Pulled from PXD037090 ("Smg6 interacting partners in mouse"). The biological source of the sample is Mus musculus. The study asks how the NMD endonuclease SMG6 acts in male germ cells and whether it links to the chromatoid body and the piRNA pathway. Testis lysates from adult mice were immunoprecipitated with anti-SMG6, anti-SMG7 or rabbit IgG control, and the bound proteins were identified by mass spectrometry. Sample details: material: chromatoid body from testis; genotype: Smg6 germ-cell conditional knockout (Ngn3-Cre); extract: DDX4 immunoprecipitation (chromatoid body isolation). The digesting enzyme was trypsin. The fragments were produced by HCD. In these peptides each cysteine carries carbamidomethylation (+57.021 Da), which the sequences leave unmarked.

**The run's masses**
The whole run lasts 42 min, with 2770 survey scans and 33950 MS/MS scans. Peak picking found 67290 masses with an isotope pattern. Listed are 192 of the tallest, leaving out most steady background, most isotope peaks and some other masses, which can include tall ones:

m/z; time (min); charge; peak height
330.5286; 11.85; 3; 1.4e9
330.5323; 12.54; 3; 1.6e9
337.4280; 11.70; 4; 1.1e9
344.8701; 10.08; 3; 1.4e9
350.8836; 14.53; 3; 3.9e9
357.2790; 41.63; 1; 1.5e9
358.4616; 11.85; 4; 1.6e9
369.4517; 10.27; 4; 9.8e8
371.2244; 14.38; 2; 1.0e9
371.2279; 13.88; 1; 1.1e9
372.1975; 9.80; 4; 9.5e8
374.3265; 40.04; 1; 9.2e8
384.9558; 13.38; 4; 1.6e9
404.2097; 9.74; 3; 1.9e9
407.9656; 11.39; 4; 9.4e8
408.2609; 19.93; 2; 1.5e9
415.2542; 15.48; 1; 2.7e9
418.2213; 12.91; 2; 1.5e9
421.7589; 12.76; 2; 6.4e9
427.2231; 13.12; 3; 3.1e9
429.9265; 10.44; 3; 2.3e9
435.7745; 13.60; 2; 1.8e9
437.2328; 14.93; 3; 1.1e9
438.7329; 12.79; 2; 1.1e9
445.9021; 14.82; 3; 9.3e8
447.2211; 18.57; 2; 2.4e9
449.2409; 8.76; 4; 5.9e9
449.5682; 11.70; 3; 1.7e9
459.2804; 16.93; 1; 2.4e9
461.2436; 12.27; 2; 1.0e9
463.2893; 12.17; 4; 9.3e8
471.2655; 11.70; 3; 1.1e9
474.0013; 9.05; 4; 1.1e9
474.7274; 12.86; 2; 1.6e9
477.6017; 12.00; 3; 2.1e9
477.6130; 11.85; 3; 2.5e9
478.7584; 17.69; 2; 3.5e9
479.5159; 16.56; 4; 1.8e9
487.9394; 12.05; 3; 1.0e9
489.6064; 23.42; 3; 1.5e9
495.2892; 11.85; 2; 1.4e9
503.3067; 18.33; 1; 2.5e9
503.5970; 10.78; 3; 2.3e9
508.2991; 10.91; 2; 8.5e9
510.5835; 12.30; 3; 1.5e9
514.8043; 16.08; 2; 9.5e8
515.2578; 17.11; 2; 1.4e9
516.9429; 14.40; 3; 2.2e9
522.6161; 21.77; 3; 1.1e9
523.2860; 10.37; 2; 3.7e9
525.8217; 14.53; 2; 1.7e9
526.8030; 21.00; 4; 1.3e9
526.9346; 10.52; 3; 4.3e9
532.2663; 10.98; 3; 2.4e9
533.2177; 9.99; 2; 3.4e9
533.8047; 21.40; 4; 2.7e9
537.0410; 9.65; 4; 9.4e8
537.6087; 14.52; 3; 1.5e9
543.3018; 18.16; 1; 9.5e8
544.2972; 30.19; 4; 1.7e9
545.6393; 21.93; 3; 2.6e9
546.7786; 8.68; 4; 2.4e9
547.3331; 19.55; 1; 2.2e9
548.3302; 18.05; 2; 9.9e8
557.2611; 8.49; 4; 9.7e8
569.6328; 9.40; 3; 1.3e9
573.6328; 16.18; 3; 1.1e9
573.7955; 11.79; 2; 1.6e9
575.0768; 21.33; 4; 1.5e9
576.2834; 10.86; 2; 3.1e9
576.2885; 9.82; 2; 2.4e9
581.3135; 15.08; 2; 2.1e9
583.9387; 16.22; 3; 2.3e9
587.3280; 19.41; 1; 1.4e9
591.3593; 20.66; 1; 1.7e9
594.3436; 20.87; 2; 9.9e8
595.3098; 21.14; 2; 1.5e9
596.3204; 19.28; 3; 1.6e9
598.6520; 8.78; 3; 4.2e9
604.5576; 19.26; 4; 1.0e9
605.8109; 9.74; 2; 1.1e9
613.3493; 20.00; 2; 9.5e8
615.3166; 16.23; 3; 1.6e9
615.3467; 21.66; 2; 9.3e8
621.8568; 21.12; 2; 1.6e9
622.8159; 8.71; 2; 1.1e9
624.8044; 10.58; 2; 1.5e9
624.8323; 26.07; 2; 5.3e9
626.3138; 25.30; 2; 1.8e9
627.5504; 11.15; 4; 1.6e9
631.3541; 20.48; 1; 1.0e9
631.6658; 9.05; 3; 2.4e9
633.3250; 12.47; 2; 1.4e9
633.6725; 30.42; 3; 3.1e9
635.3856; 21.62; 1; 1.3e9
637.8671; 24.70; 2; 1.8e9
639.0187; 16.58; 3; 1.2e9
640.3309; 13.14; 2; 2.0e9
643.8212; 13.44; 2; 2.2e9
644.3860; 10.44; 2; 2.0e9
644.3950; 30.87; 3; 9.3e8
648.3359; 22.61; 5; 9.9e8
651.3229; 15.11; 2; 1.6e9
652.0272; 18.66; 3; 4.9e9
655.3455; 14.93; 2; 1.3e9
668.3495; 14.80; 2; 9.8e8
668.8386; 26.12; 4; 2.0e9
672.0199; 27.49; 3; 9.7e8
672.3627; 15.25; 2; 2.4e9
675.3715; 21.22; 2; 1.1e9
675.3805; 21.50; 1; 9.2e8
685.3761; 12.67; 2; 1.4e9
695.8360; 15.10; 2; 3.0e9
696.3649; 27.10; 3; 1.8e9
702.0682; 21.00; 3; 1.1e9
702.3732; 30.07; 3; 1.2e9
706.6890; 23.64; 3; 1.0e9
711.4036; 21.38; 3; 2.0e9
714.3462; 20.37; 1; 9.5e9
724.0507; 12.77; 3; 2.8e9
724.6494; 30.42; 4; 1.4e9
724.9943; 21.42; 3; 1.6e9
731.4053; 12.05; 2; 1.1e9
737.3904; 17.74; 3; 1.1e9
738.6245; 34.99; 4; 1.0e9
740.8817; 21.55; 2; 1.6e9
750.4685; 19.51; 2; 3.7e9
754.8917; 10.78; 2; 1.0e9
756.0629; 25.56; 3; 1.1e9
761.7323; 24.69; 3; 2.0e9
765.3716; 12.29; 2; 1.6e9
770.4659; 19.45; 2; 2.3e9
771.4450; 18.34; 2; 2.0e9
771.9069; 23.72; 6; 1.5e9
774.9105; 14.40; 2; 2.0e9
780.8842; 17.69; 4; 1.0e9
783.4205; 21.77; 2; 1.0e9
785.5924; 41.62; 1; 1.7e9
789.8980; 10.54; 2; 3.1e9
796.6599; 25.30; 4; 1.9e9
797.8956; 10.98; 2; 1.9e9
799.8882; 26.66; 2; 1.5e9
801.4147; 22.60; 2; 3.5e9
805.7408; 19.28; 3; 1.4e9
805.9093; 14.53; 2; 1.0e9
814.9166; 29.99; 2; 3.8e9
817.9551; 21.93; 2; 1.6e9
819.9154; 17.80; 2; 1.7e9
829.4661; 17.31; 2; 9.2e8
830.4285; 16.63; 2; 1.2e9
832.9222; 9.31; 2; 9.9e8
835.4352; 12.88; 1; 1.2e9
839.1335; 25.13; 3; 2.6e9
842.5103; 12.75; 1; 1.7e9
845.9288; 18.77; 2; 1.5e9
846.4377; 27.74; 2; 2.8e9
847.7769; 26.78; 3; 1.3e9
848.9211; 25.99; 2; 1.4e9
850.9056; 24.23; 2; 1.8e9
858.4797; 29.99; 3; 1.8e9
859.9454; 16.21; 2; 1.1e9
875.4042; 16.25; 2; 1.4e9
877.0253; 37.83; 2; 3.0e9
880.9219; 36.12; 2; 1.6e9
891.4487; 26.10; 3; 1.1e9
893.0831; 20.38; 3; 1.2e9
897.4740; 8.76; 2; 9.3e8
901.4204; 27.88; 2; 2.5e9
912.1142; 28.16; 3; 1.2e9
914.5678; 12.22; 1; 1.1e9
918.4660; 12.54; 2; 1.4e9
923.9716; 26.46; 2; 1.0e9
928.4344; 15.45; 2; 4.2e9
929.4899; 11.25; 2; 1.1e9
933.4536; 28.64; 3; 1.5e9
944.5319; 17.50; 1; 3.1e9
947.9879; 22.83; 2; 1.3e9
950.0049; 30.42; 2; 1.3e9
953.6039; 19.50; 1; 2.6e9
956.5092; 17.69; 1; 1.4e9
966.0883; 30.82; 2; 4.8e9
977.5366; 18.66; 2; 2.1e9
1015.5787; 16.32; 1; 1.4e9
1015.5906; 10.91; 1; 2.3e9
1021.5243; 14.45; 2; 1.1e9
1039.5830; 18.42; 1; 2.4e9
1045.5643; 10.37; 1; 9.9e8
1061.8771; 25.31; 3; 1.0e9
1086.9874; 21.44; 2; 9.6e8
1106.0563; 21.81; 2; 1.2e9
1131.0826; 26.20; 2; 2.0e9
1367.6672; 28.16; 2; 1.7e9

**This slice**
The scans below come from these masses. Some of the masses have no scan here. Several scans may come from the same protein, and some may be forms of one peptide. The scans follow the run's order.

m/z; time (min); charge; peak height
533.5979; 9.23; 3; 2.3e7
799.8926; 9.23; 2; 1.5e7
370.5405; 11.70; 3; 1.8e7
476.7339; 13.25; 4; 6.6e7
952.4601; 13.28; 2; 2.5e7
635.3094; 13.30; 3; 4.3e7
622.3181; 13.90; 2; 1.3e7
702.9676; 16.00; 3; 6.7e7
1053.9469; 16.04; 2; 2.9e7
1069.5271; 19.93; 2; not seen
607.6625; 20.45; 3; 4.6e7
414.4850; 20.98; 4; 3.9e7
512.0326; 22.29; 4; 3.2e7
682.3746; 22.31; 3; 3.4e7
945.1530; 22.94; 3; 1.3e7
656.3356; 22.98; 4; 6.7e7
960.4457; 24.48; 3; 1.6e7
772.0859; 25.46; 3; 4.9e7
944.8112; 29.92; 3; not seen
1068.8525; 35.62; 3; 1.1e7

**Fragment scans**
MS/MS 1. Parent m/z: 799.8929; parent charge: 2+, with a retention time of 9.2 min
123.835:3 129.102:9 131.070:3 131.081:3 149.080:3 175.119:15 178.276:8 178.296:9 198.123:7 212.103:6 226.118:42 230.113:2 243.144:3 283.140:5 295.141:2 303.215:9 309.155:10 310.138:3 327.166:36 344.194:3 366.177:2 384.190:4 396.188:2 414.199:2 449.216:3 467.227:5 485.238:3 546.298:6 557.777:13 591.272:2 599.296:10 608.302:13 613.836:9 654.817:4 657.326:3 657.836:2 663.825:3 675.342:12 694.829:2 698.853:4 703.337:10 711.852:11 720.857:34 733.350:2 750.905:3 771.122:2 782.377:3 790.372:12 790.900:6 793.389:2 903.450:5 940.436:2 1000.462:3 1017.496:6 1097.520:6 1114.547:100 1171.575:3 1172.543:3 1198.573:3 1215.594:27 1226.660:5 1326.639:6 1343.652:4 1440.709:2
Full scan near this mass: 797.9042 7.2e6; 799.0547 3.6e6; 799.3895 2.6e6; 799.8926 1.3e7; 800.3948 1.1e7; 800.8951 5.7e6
Top candidate: ASPQTPNIDENEKR, probability 99%
Protein: Predicted gene 3486 (Gm3486, L7N2D0)
Identified fragments:
y1+: 175.119
y2+: 303.215
y4+: 546.298
y5+: 675.342
y6+: 790.372
y7+: 903.450
y8+: 1017.496
y9+: 1114.547
y9++: 557.777
y10+: 1215.594
y10++: 608.302
y11+: 1343.652
y12+: 1440.709
y12++: 720.857
b4+: 384.190
b5+: 485.238
y5-H2O+: 657.326
y8-NH3+: 1000.462
y9-NH3+: 1097.520
y10-NH3+: 1198.573
y10-H2O++: 599.296
y11-NH3+: 1326.639
y11-NH3++: 663.825
y12-H2O++: 711.852
b4-H2O+: 366.177
b5-H2O+: 467.227
a2+: 131.081
PQ-CO internal: 198.123
PN internal: 212.103
PQ internal: 226.118
QT internal: 230.113
PQT-H2O internal: 309.155
PQT internal: 327.166
SPQT internal: 414.199

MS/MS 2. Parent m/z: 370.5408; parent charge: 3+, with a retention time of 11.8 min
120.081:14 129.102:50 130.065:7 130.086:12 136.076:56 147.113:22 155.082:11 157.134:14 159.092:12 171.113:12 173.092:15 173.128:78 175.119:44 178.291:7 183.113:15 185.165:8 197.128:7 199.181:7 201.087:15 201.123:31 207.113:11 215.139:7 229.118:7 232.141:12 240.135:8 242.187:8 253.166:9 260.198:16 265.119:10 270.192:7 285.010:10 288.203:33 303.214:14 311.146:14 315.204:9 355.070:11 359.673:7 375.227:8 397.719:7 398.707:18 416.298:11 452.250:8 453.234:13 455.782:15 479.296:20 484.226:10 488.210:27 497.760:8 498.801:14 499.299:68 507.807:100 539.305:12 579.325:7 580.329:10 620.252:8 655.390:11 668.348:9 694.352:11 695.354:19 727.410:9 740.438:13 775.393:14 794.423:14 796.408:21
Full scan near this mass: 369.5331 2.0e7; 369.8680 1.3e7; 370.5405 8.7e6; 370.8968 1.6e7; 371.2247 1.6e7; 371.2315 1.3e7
Top candidate: SILGAENHLR, probability 99%
Protein: Centromere protein U (Cenpu, Q8C4M7)
Identified fragments:
y1+: 175.119
y2+: 288.203
y4+: 539.305
y5+: 668.348
y7+: 796.408
y7++: 398.707
b2+: 201.123
y2-H2O+: 270.192
b2-H2O+: 183.113
a2+: 173.128

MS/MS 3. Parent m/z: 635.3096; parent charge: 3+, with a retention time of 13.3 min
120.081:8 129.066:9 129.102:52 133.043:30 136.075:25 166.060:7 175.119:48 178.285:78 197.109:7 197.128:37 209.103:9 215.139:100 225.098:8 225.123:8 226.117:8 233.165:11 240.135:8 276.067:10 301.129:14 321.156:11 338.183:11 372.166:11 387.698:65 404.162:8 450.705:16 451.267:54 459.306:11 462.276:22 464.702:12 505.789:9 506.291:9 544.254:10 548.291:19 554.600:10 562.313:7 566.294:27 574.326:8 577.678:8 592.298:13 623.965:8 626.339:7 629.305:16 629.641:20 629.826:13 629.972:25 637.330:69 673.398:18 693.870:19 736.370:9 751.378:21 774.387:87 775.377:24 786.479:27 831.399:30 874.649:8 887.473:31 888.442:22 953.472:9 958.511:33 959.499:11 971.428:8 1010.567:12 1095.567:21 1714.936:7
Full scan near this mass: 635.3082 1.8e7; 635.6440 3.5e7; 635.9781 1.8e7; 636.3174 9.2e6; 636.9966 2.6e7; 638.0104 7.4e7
Top candidate: EICDKYHAIHADIYR, probability 99%
Protein: Methionine--tRNA ligase, cytoplasmic (Mars1, Q68FL6)
Identified fragments:
y1+: 175.119
y2+: 338.183
y3+: 451.267
y4+: 566.294
y5+: 637.330
y6+: 774.387
y6++: 387.698
y7+: 887.473
y8+: 958.511
y9+: 1095.567
y9++: 548.291
y10++: 629.826
y11++: 693.870
y12++: 751.378
y13++: 831.399
y13+++: 554.600
y14+++: 592.298
y2-NH3+: 321.156
b2-H2O+: 225.123
b7-H2O++: 464.702
a2+: 215.139
prec-H2O+++: 629.305
prec-NH3+++: 629.641
HA internal: 209.103
CD internal: 276.067
YH internal: 301.129
YHA internal: 372.166
CDK internal: 404.162
DKYH internal: 544.254
imm C(cam): 133.043
imm Y: 136.075
prec-NH3+++ iso1: 629.972

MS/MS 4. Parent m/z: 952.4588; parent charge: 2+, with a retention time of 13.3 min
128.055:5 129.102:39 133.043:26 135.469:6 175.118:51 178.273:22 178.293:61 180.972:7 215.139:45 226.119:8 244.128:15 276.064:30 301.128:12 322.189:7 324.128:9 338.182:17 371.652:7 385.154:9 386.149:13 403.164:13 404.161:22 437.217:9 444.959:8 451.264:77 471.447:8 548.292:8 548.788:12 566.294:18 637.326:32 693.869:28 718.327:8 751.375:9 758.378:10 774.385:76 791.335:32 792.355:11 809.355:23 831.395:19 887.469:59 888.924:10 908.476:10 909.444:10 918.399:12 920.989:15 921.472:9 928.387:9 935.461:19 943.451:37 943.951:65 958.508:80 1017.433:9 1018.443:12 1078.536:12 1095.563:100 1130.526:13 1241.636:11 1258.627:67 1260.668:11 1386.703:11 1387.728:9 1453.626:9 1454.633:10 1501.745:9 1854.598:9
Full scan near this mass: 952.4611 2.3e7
Same neutral mass as scan 3, at another charge and at about the same time. Recurring here: scan 3's y6+, y7+, y8+, y9+, y9++, y11++, y12++ and y13++.
Top candidate: EICDKYHAIHADIYR, probability 99%
Protein: Methionine--tRNA ligase, cytoplasmic (Mars1, Q68FL6)
Identified fragments:
y1+: 175.118
y2+: 338.182
y3+: 451.264
y4+: 566.294
y5+: 637.326
y6+: 774.385
y7+: 887.469
y8+: 958.508
y9+: 1095.563
y9++: 548.292
y10+: 1258.627
y11+: 1386.703
y11++: 693.869
y12+: 1501.745
y12++: 751.375
y13++: 831.395
b3+: 403.164
b6+: 809.355
b8+: 1017.433
b9+: 1130.526
b12+: 1453.626
y9-NH3+: 1078.536
b3-H2O+: 385.154
b6-H2O+: 791.335
b7-H2O+: 928.387
b12-H2O++: 718.327
a2+: 215.139
prec-H2O++: 943.451
prec-NH3++: 943.951
DK internal: 244.128
CD internal: 276.064
YH internal: 301.128
HAI internal: 322.189
HAD internal: 324.128
CDK internal: 404.161
imm C(cam): 133.043
b8+ iso1: 1018.443
b12+ iso1: 1454.633

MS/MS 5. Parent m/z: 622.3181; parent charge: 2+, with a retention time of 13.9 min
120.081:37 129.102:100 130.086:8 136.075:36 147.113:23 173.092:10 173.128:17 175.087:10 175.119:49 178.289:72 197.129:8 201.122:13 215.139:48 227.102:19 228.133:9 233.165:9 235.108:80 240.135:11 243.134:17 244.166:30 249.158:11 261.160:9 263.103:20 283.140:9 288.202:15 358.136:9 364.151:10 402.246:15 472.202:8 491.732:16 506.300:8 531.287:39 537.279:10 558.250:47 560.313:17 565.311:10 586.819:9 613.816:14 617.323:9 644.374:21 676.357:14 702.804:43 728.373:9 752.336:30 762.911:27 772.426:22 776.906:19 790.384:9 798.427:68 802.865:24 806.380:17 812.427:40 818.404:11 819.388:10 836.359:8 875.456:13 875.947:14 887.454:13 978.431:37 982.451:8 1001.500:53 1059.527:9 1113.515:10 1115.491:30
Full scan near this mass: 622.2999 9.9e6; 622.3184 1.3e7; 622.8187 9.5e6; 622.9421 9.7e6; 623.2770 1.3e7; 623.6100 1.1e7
Top candidate: LENDQIENLR, probability 99%
Protein: Methionine--tRNA ligase, cytoplasmic (Mars1, Q68FL6)
Identified fragments:
y1+: 175.119
y2+: 288.202
y3+: 402.246
y4+: 531.287
y5+: 644.374
y6+: 772.426
y7+: 887.454
y8+: 1001.500
b2+: 243.134
b4+: 472.202
y9-NH3+: 1113.515
a2+: 215.139
NDQ internal: 358.136

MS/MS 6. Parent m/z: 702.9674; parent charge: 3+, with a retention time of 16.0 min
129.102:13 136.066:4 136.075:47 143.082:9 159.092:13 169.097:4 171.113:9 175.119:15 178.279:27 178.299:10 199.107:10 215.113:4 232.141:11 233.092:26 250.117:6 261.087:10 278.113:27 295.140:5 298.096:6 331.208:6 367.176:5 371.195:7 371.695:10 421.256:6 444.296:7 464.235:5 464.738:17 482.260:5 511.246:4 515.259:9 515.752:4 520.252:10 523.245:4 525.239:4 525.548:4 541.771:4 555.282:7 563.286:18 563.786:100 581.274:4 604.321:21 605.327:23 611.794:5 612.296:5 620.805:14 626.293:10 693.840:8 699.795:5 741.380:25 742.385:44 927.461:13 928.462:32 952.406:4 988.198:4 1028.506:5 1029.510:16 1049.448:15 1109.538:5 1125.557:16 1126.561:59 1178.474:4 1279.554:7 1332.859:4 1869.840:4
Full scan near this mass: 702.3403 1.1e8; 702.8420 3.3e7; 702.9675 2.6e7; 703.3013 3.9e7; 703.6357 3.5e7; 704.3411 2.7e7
Top candidate: AAASVMCHTEPDDADDFVR, probability 90%
Protein: Testis-expressed protein 30 (Tex30, Q3TUU5)
Identified fragments:
y1+: 175.119
y3+: 421.256
y8+: 952.406
y9+: 1049.448
y9++: 525.239
y10+: 1178.474
y11+: 1279.554
b2+: 143.082
y12-H2O++: 699.795

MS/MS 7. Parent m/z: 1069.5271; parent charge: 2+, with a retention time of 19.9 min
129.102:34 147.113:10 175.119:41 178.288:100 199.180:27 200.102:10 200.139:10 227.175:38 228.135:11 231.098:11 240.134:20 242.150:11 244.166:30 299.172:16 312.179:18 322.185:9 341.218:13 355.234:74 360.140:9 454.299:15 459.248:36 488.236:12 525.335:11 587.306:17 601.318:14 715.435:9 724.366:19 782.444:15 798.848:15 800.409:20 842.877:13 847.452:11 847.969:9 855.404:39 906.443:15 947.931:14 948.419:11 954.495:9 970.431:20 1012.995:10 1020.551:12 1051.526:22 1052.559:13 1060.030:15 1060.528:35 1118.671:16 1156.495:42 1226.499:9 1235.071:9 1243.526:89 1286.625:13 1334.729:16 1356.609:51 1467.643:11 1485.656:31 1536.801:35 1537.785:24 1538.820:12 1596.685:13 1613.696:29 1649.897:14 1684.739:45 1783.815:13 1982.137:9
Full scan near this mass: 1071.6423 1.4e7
Top candidate: ILQVAQELSGEDMHQFHR, probability 99%
Protein: Translin-associated protein X (Tsnax, Q9QZE7)
Identified fragments:
y1+: 175.119
y2+: 312.179
y3+: 459.248
y4+: 587.306
y5+: 724.366
y6+: 855.404
y7+: 970.431
y9+: 1156.495
y10+: 1243.526
y11+: 1356.609
y12+: 1485.656
y13+: 1613.696
y14+: 1684.739
y14++: 842.877
y15+: 1783.815
y17++: 1012.995
b2+: 227.175
b3+: 355.234
b4+: 454.299
b5+: 525.335
b7+: 782.444
y10-NH3+: 1226.499
y12-H2O+: 1467.643
y13-NH3+: 1596.685
y13-NH3++: 798.848
y16-NH3++: 947.931
a2+: 199.180
prec-H2O++: 1060.528
AQ internal: 200.102
QV-CO internal: 200.139
QV internal: 228.135
LQ internal: 242.150
QVA internal: 299.172
LQV internal: 341.218

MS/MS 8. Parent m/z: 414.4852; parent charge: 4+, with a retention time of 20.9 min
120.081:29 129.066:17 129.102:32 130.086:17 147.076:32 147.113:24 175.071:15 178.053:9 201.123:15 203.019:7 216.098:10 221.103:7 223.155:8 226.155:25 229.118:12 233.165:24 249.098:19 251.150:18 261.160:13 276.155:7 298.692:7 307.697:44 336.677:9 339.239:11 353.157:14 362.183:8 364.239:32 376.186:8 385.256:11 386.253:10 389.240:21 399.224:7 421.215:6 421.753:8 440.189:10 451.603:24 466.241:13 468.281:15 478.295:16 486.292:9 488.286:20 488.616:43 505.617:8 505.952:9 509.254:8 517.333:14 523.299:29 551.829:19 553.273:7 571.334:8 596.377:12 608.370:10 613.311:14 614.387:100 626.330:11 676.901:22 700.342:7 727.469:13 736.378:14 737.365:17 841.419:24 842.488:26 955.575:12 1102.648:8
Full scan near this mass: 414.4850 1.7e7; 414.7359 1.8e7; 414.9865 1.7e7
Top candidate: SSQHLFLDLPKLEK, probability 99%
Protein: Methionine--tRNA ligase, cytoplasmic (Mars1, Q68FL6)
Identified fragments:
y1+: 147.113
y2+: 276.155
y3+: 389.240
y4+: 517.333
y5+: 614.387
y5++: 307.697
y6+: 727.469
y6++: 364.239
y7++: 421.753
y8+: 955.575
y8++: 478.295
y9+: 1102.648
y9++: 551.829
y10++: 608.370
y11++: 676.901
y11+++: 451.603
y13+++: 523.299
b2+: 175.071
b4+: 440.189
b5+: 553.273
b6+: 700.342
y1-H2O+: 129.102
y1-NH3+: 130.086
y5-H2O+: 596.377
y5-H2O++: 298.692
a2+: 147.076
LD-CO internal: 201.123
SQ internal: 216.098
HL-CO internal: 223.155
PK internal: 226.155
LD internal: 229.118
LF-CO internal: 233.165
HL internal: 251.150
LF internal: 261.160
LPK internal: 339.239
SQH internal: 353.157
FLD internal: 376.186
SQHL internal: 466.241
PKLE internal: 468.281
imm F: 120.081

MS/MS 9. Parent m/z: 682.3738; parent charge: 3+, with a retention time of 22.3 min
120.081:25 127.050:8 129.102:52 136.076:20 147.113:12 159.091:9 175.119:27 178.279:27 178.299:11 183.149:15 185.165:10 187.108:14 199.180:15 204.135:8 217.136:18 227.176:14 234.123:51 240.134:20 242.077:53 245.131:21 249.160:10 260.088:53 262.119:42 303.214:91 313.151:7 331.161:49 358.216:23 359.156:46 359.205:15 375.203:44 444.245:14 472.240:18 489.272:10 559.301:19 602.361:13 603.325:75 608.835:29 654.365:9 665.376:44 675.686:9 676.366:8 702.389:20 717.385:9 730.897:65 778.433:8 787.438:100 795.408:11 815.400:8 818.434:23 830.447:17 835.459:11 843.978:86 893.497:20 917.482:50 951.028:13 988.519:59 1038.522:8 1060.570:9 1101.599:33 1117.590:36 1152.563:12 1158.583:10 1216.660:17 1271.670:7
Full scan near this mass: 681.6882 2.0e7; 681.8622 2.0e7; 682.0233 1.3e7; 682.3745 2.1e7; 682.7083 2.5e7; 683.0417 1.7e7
Top candidate: GSDVIIMLVGNKTDLADKR, probability 99%
Protein: Ras-related protein Rab-6A (Rab6a, P35279) (or a close relative)
Identified fragments:
y1+: 175.119
y2+: 303.214
y4+: 489.272
y5+: 602.361
y6+: 717.385
y7+: 818.434
y9+: 1060.570
y10+: 1117.590
y10++: 559.301
y11+: 1216.660
y11++: 608.835
y12++: 665.376
y13++: 730.897
y14++: 787.438
y15++: 843.978
y17++: 951.028
b3+: 260.088
b4+: 359.156
b5+: 472.240
y14-H2O++: 778.433
y15-NH3++: 835.459
b2-H2O+: 127.050
b3-H2O+: 242.077
a4+: 331.161
a5+: 444.245
prec-H2O+++: 676.366
II-CO internal: 199.180
IM-CO internal: 217.136
II internal: 227.176
IM internal: 245.131
IIM internal: 358.216

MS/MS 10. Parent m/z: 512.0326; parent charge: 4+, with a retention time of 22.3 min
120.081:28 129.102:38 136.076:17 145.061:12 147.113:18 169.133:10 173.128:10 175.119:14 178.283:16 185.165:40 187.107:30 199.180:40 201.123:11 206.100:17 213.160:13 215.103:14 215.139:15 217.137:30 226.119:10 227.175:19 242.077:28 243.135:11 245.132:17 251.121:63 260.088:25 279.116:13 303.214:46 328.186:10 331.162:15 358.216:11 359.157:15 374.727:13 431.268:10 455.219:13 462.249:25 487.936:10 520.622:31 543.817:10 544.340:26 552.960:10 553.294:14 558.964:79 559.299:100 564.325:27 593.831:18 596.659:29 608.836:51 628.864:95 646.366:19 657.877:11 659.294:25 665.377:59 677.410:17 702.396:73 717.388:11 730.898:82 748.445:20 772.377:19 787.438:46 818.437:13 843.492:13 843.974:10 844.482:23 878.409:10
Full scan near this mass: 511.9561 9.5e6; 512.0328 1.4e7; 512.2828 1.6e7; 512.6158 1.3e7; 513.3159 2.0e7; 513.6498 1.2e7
Same neutral mass as scan 9, at another charge and at about the same time. Recurring here: scan 9's y2+, y6+, y7+, y10++, y11++, y12++, y13++ and y14++.
Top candidate: GSDVIIMLVGNKTDLADKR, probability 99%
Protein: Ras-related protein Rab-6A (Rab6a, P35279) (or a close relative)
Identified fragments:
y1+: 175.119
y2+: 303.214
y6+: 717.388
y7+: 818.437
y10++: 559.299
y11++: 608.836
y12++: 665.377
y13++: 730.898
y14++: 787.438
b2+: 145.061
b3+: 260.088
b4+: 359.157
b3-H2O+: 242.077
a4+: 331.162
DVI internal: 328.186
IIM internal: 358.216

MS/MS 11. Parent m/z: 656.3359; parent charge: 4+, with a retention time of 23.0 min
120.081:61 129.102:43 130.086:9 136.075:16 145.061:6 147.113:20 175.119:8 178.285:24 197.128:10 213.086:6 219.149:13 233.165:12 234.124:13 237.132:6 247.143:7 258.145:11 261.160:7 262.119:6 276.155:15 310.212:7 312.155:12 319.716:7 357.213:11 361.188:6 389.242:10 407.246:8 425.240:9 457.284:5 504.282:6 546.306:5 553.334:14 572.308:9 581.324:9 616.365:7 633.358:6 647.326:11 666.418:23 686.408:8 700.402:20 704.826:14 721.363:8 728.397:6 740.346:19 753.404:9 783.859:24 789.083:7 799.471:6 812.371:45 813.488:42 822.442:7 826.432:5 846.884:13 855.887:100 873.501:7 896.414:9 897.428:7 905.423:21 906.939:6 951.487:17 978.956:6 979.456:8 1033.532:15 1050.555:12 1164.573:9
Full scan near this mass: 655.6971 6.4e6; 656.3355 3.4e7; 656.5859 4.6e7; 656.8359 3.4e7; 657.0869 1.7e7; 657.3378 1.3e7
Top candidate: IKDPVLFVSGSADEMCEKNLLEK, probability 99%
Protein: Testis-expressed protein 30 (Tex30, Q3TUU5)
Identified fragments:
y1+: 147.113
y2+: 276.155
y3+: 389.242
y5+: 616.365
y7+: 873.501
y8+: 1033.532
y9+: 1164.573
y11++: 704.826
y12++: 740.346
y13++: 783.859
y14++: 812.371
y15++: 855.887
y16++: 905.423
y17++: 978.956
b3+: 357.213
b5+: 553.334
b6+: 666.418
b7+: 813.488
b7++: 407.246
y1-H2O+: 129.102
y1-NH3+: 130.086
y2-H2O+: 258.145
y15-H2O++: 846.884
y16-H2O++: 896.414
b14-NH3++: 721.363
SG internal: 145.061
PV internal: 197.128
DP internal: 213.086
FV-CO internal: 219.149
LF-CO internal: 233.165
FV internal: 247.143
LF internal: 261.160
PVL internal: 310.212
DPV internal: 312.155
DPVL internal: 425.240
imm F: 120.081
y17++ iso1: 979.456

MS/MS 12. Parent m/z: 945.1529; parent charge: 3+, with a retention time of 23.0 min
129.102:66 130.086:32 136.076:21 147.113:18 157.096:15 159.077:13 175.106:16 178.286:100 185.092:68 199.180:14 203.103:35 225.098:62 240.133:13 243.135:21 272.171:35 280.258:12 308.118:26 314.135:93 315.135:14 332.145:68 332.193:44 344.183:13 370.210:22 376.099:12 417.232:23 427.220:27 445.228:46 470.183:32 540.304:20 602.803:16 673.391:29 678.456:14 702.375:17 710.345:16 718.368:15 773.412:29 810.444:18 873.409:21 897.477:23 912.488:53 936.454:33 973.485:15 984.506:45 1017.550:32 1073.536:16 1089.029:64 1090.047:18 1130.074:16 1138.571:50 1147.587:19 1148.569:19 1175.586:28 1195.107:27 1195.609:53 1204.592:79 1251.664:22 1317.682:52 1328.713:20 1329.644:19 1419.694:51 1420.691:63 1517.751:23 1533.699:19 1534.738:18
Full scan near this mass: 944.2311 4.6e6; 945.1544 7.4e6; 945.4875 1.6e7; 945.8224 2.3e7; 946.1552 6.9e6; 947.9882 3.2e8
Top candidate: TTEILVANDKACSLLGYSSHDLIGQK, probability 99%
Protein: PAS domain-containing serine/threonine-protein kinase (Pask, Q8CEE6)
Identified fragments:
y1+: 147.113
y3+: 332.193
y6+: 673.391
y7+: 810.444
y8+: 897.477
y9+: 984.506
y10+: 1147.587
y11+: 1204.592
y11++: 602.803
y12+: 1317.682
y20++: 1089.029
y21++: 1138.571
y23++: 1251.664
b2+: 203.103
b3+: 332.145
b4+: 445.228
b22++: 1195.107
y1-H2O+: 129.102
y1-NH3+: 130.086
y21-NH3++: 1130.074
b2-H2O+: 185.092
b3-H2O+: 314.135
b4-H2O+: 427.220
b5-H2O+: 540.304
a2+: 175.106
a4+: 417.232
SH internal: 225.098
EI internal: 243.135
TEI internal: 344.183
imm Y: 136.076
b22++ iso1: 1195.609

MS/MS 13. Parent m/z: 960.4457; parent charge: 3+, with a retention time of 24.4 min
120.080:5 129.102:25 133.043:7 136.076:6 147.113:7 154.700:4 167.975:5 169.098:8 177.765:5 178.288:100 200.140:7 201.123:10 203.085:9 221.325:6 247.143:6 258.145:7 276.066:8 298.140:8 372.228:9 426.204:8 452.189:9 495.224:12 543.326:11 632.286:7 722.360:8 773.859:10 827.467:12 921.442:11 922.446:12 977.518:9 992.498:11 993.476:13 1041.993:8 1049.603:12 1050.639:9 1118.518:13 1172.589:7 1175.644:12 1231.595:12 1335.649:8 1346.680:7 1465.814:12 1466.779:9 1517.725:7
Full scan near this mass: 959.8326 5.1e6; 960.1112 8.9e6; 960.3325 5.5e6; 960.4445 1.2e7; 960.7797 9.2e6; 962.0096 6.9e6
Top candidate: MALSEDRWSSYCLSSLAAQNICTSK via the M+1 peak, probability 90%
Protein: PAS domain-containing serine/threonine-protein kinase (Pask, Q8CEE6)
Identified fragments:
y1+: 147.113
y4+: 495.224
y6+: 722.360
y8+: 921.442
y9+: 992.498
b2+: 203.085
y1-H2O+: 129.102
imm C(cam): 133.043
imm Y: 136.076
y8+ iso1: 922.446

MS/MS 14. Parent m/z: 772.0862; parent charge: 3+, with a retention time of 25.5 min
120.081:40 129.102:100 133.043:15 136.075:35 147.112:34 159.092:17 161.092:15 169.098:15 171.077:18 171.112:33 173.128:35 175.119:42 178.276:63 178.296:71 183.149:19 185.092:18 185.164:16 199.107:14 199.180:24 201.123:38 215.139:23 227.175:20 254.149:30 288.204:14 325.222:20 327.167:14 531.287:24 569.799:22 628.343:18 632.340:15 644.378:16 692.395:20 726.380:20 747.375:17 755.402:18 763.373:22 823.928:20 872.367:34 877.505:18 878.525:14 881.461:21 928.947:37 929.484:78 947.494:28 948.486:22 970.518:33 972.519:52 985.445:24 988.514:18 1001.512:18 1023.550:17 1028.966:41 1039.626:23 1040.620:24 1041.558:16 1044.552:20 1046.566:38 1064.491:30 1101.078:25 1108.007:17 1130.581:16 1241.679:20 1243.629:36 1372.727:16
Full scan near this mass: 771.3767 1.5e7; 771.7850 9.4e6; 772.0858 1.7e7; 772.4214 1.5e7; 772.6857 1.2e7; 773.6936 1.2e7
Compared with scan 5, this peptide measures about 1070.62 Da heavier. Shared peaks include scan 5's y1+, y2+, y4+, y5+ and y8+.
Top candidate: IGTVSPLFQKLENDQIENLR, probability 99%
Protein: Methionine--tRNA ligase, cytoplasmic (Mars1, Q68FL6)
Identified fragments:
y1+: 175.119
y2+: 288.204
y4+: 531.287
y5+: 644.378
y8+: 1001.512
y10+: 1243.629
y13++: 823.928
y16++: 972.519
y19++: 1101.078
b2+: 171.112
y6-NH3+: 755.402
b3-H2O+: 254.149
b17-NH3++: 948.486
imm F: 120.081

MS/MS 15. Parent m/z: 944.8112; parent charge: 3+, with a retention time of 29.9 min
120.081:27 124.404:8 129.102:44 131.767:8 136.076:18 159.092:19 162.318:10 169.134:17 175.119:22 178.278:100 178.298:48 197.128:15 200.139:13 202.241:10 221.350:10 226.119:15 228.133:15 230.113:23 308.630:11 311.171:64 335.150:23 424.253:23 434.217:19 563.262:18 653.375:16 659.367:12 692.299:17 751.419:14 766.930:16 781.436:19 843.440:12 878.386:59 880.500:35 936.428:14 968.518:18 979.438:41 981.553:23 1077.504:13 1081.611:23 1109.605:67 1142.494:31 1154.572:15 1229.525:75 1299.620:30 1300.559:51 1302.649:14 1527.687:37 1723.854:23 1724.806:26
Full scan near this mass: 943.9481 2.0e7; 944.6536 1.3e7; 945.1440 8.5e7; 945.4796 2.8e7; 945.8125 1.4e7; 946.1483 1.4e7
Top candidate: LIRDPWVTQPVNLASYTWEEVCR, probability 99%
Protein: PAS domain-containing serine/threonine-protein kinase (Pask, Q8CEE6)
Identified fragments:
y1+: 175.119
y2+: 335.150
y3+: 434.217
y4+: 563.262
y5+: 692.299
y6+: 878.386
y7+: 979.438
y8+: 1142.494
y9+: 1229.525
y10+: 1300.559
y12+: 1527.687
b6+: 781.436
b7+: 880.500
b8+: 981.553
b9+: 1109.605
b11++: 653.375
b13++: 766.930
a9+: 1081.611
PV-CO internal: 169.134
PV internal: 197.128
NL-CO internal: 200.139
QP internal: 226.119
NL internal: 228.133
TQ internal: 230.113
PVN internal: 311.171
PVNL internal: 424.253
imm Y: 136.076
imm W: 159.092

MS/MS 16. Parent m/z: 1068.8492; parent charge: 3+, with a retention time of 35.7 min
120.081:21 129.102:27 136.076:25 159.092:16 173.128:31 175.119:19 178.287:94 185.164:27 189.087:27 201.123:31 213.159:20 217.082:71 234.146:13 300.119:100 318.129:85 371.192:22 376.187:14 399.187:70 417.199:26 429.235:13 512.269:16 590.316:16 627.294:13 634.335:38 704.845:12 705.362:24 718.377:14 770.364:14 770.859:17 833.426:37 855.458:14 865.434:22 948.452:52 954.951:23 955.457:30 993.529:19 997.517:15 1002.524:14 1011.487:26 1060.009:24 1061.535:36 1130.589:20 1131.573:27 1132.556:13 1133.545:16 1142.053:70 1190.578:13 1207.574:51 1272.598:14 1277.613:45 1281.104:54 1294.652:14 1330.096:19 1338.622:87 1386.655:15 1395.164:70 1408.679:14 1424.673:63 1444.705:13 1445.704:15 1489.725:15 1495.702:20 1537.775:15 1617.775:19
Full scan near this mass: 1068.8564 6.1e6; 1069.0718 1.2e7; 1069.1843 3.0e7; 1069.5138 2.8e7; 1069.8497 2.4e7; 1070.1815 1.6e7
Top candidate: IVEEANKAFEYNMQIFSELDQAGSMLAR, probability 99%
Protein: Heme oxygenase 2 (Hmox2, O70252)
Identified fragments:
y1+: 175.119
y6+: 634.335
y7+: 705.362
y8+: 833.426
y9+: 948.452
y10+: 1061.535
y11+: 1190.578
y12+: 1277.613
y13+: 1424.673
y14+: 1537.775
b2+: 213.159
b8+: 855.458
b9+: 1002.524
b10+: 1131.573
b11+: 1294.652
b12+: 1408.679
b12++: 704.845
b13++: 770.364
b16-H2O++: 955.457
a2+: 185.164
imm F: 120.081
imm Y: 136.076
b13++ iso1: 770.859

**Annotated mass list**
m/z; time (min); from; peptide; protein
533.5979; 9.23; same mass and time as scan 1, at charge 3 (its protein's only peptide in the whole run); ASPQTPNIDENEKR; Predicted gene 3486 (L7N2D0) (rests on one peptide)
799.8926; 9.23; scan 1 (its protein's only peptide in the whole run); ASPQTPNIDENEKR; Predicted gene 3486 (L7N2D0) (rests on one peptide)
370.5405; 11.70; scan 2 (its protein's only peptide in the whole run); SILGAENHLR; Cenpu (rests on one peptide)
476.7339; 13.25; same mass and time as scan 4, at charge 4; EICDKYHAIHADIYR; Mars1
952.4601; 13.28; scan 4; EICDKYHAIHADIYR; Mars1
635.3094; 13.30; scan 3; EICDKYHAIHADIYR; Mars1
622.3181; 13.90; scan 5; LENDQIENLR; Mars1
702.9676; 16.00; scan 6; AAASVMCHTEPDDADDFVR; Tex30
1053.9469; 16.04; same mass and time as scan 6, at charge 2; AAASVMCHTEPDDADDFVR; Tex30
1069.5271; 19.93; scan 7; ILQVAQELSGEDMHQFHR; Tsnax
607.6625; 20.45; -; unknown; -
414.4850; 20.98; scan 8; SSQHLFLDLPKLEK; Mars1
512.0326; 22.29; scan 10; GSDVIIMLVGNKTDLADKR; Rab6a (or a close relative)
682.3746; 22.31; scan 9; GSDVIIMLVGNKTDLADKR; Rab6a (or a close relative)
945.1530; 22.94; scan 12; TTEILVANDKACSLLGYSSHDLIGQK; Pask
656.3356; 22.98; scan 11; IKDPVLFVSGSADEMCEKNLLEK; Tex30
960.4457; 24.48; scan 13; MALSEDRWSSYCLSSLAAQNICTSK via the M+1 peak; Pask
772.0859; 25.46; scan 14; IGTVSPLFQKLENDQIENLR; Mars1
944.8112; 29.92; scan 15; LIRDPWVTQPVNLASYTWEEVCR; Pask
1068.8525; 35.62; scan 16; IVEEANKAFEYNMQIFSELDQAGSMLAR; Hmox2

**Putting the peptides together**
- Scans 3, 4, 5, 8 and 14: 4 peptides of Methionine--tRNA ligase, cytoplasmic (Mars1, Q68FL6). These scans cover residues 333-347, 448-461 and 797-816 of its 902 residues.
- Scans 6 and 11: 2 peptides of Testis-expressed protein 30 (Tex30, Q3TUU5). These scans cover residues 107-125 and 151-173 of its 225 residues.
- Scans 12, 13 and 15: 3 peptides of PAS domain-containing serine/threonine-protein kinase (Pask, Q8CEE6). These scans cover residues 59-83, 139-164 and 1305-1327 of its 1383 residues.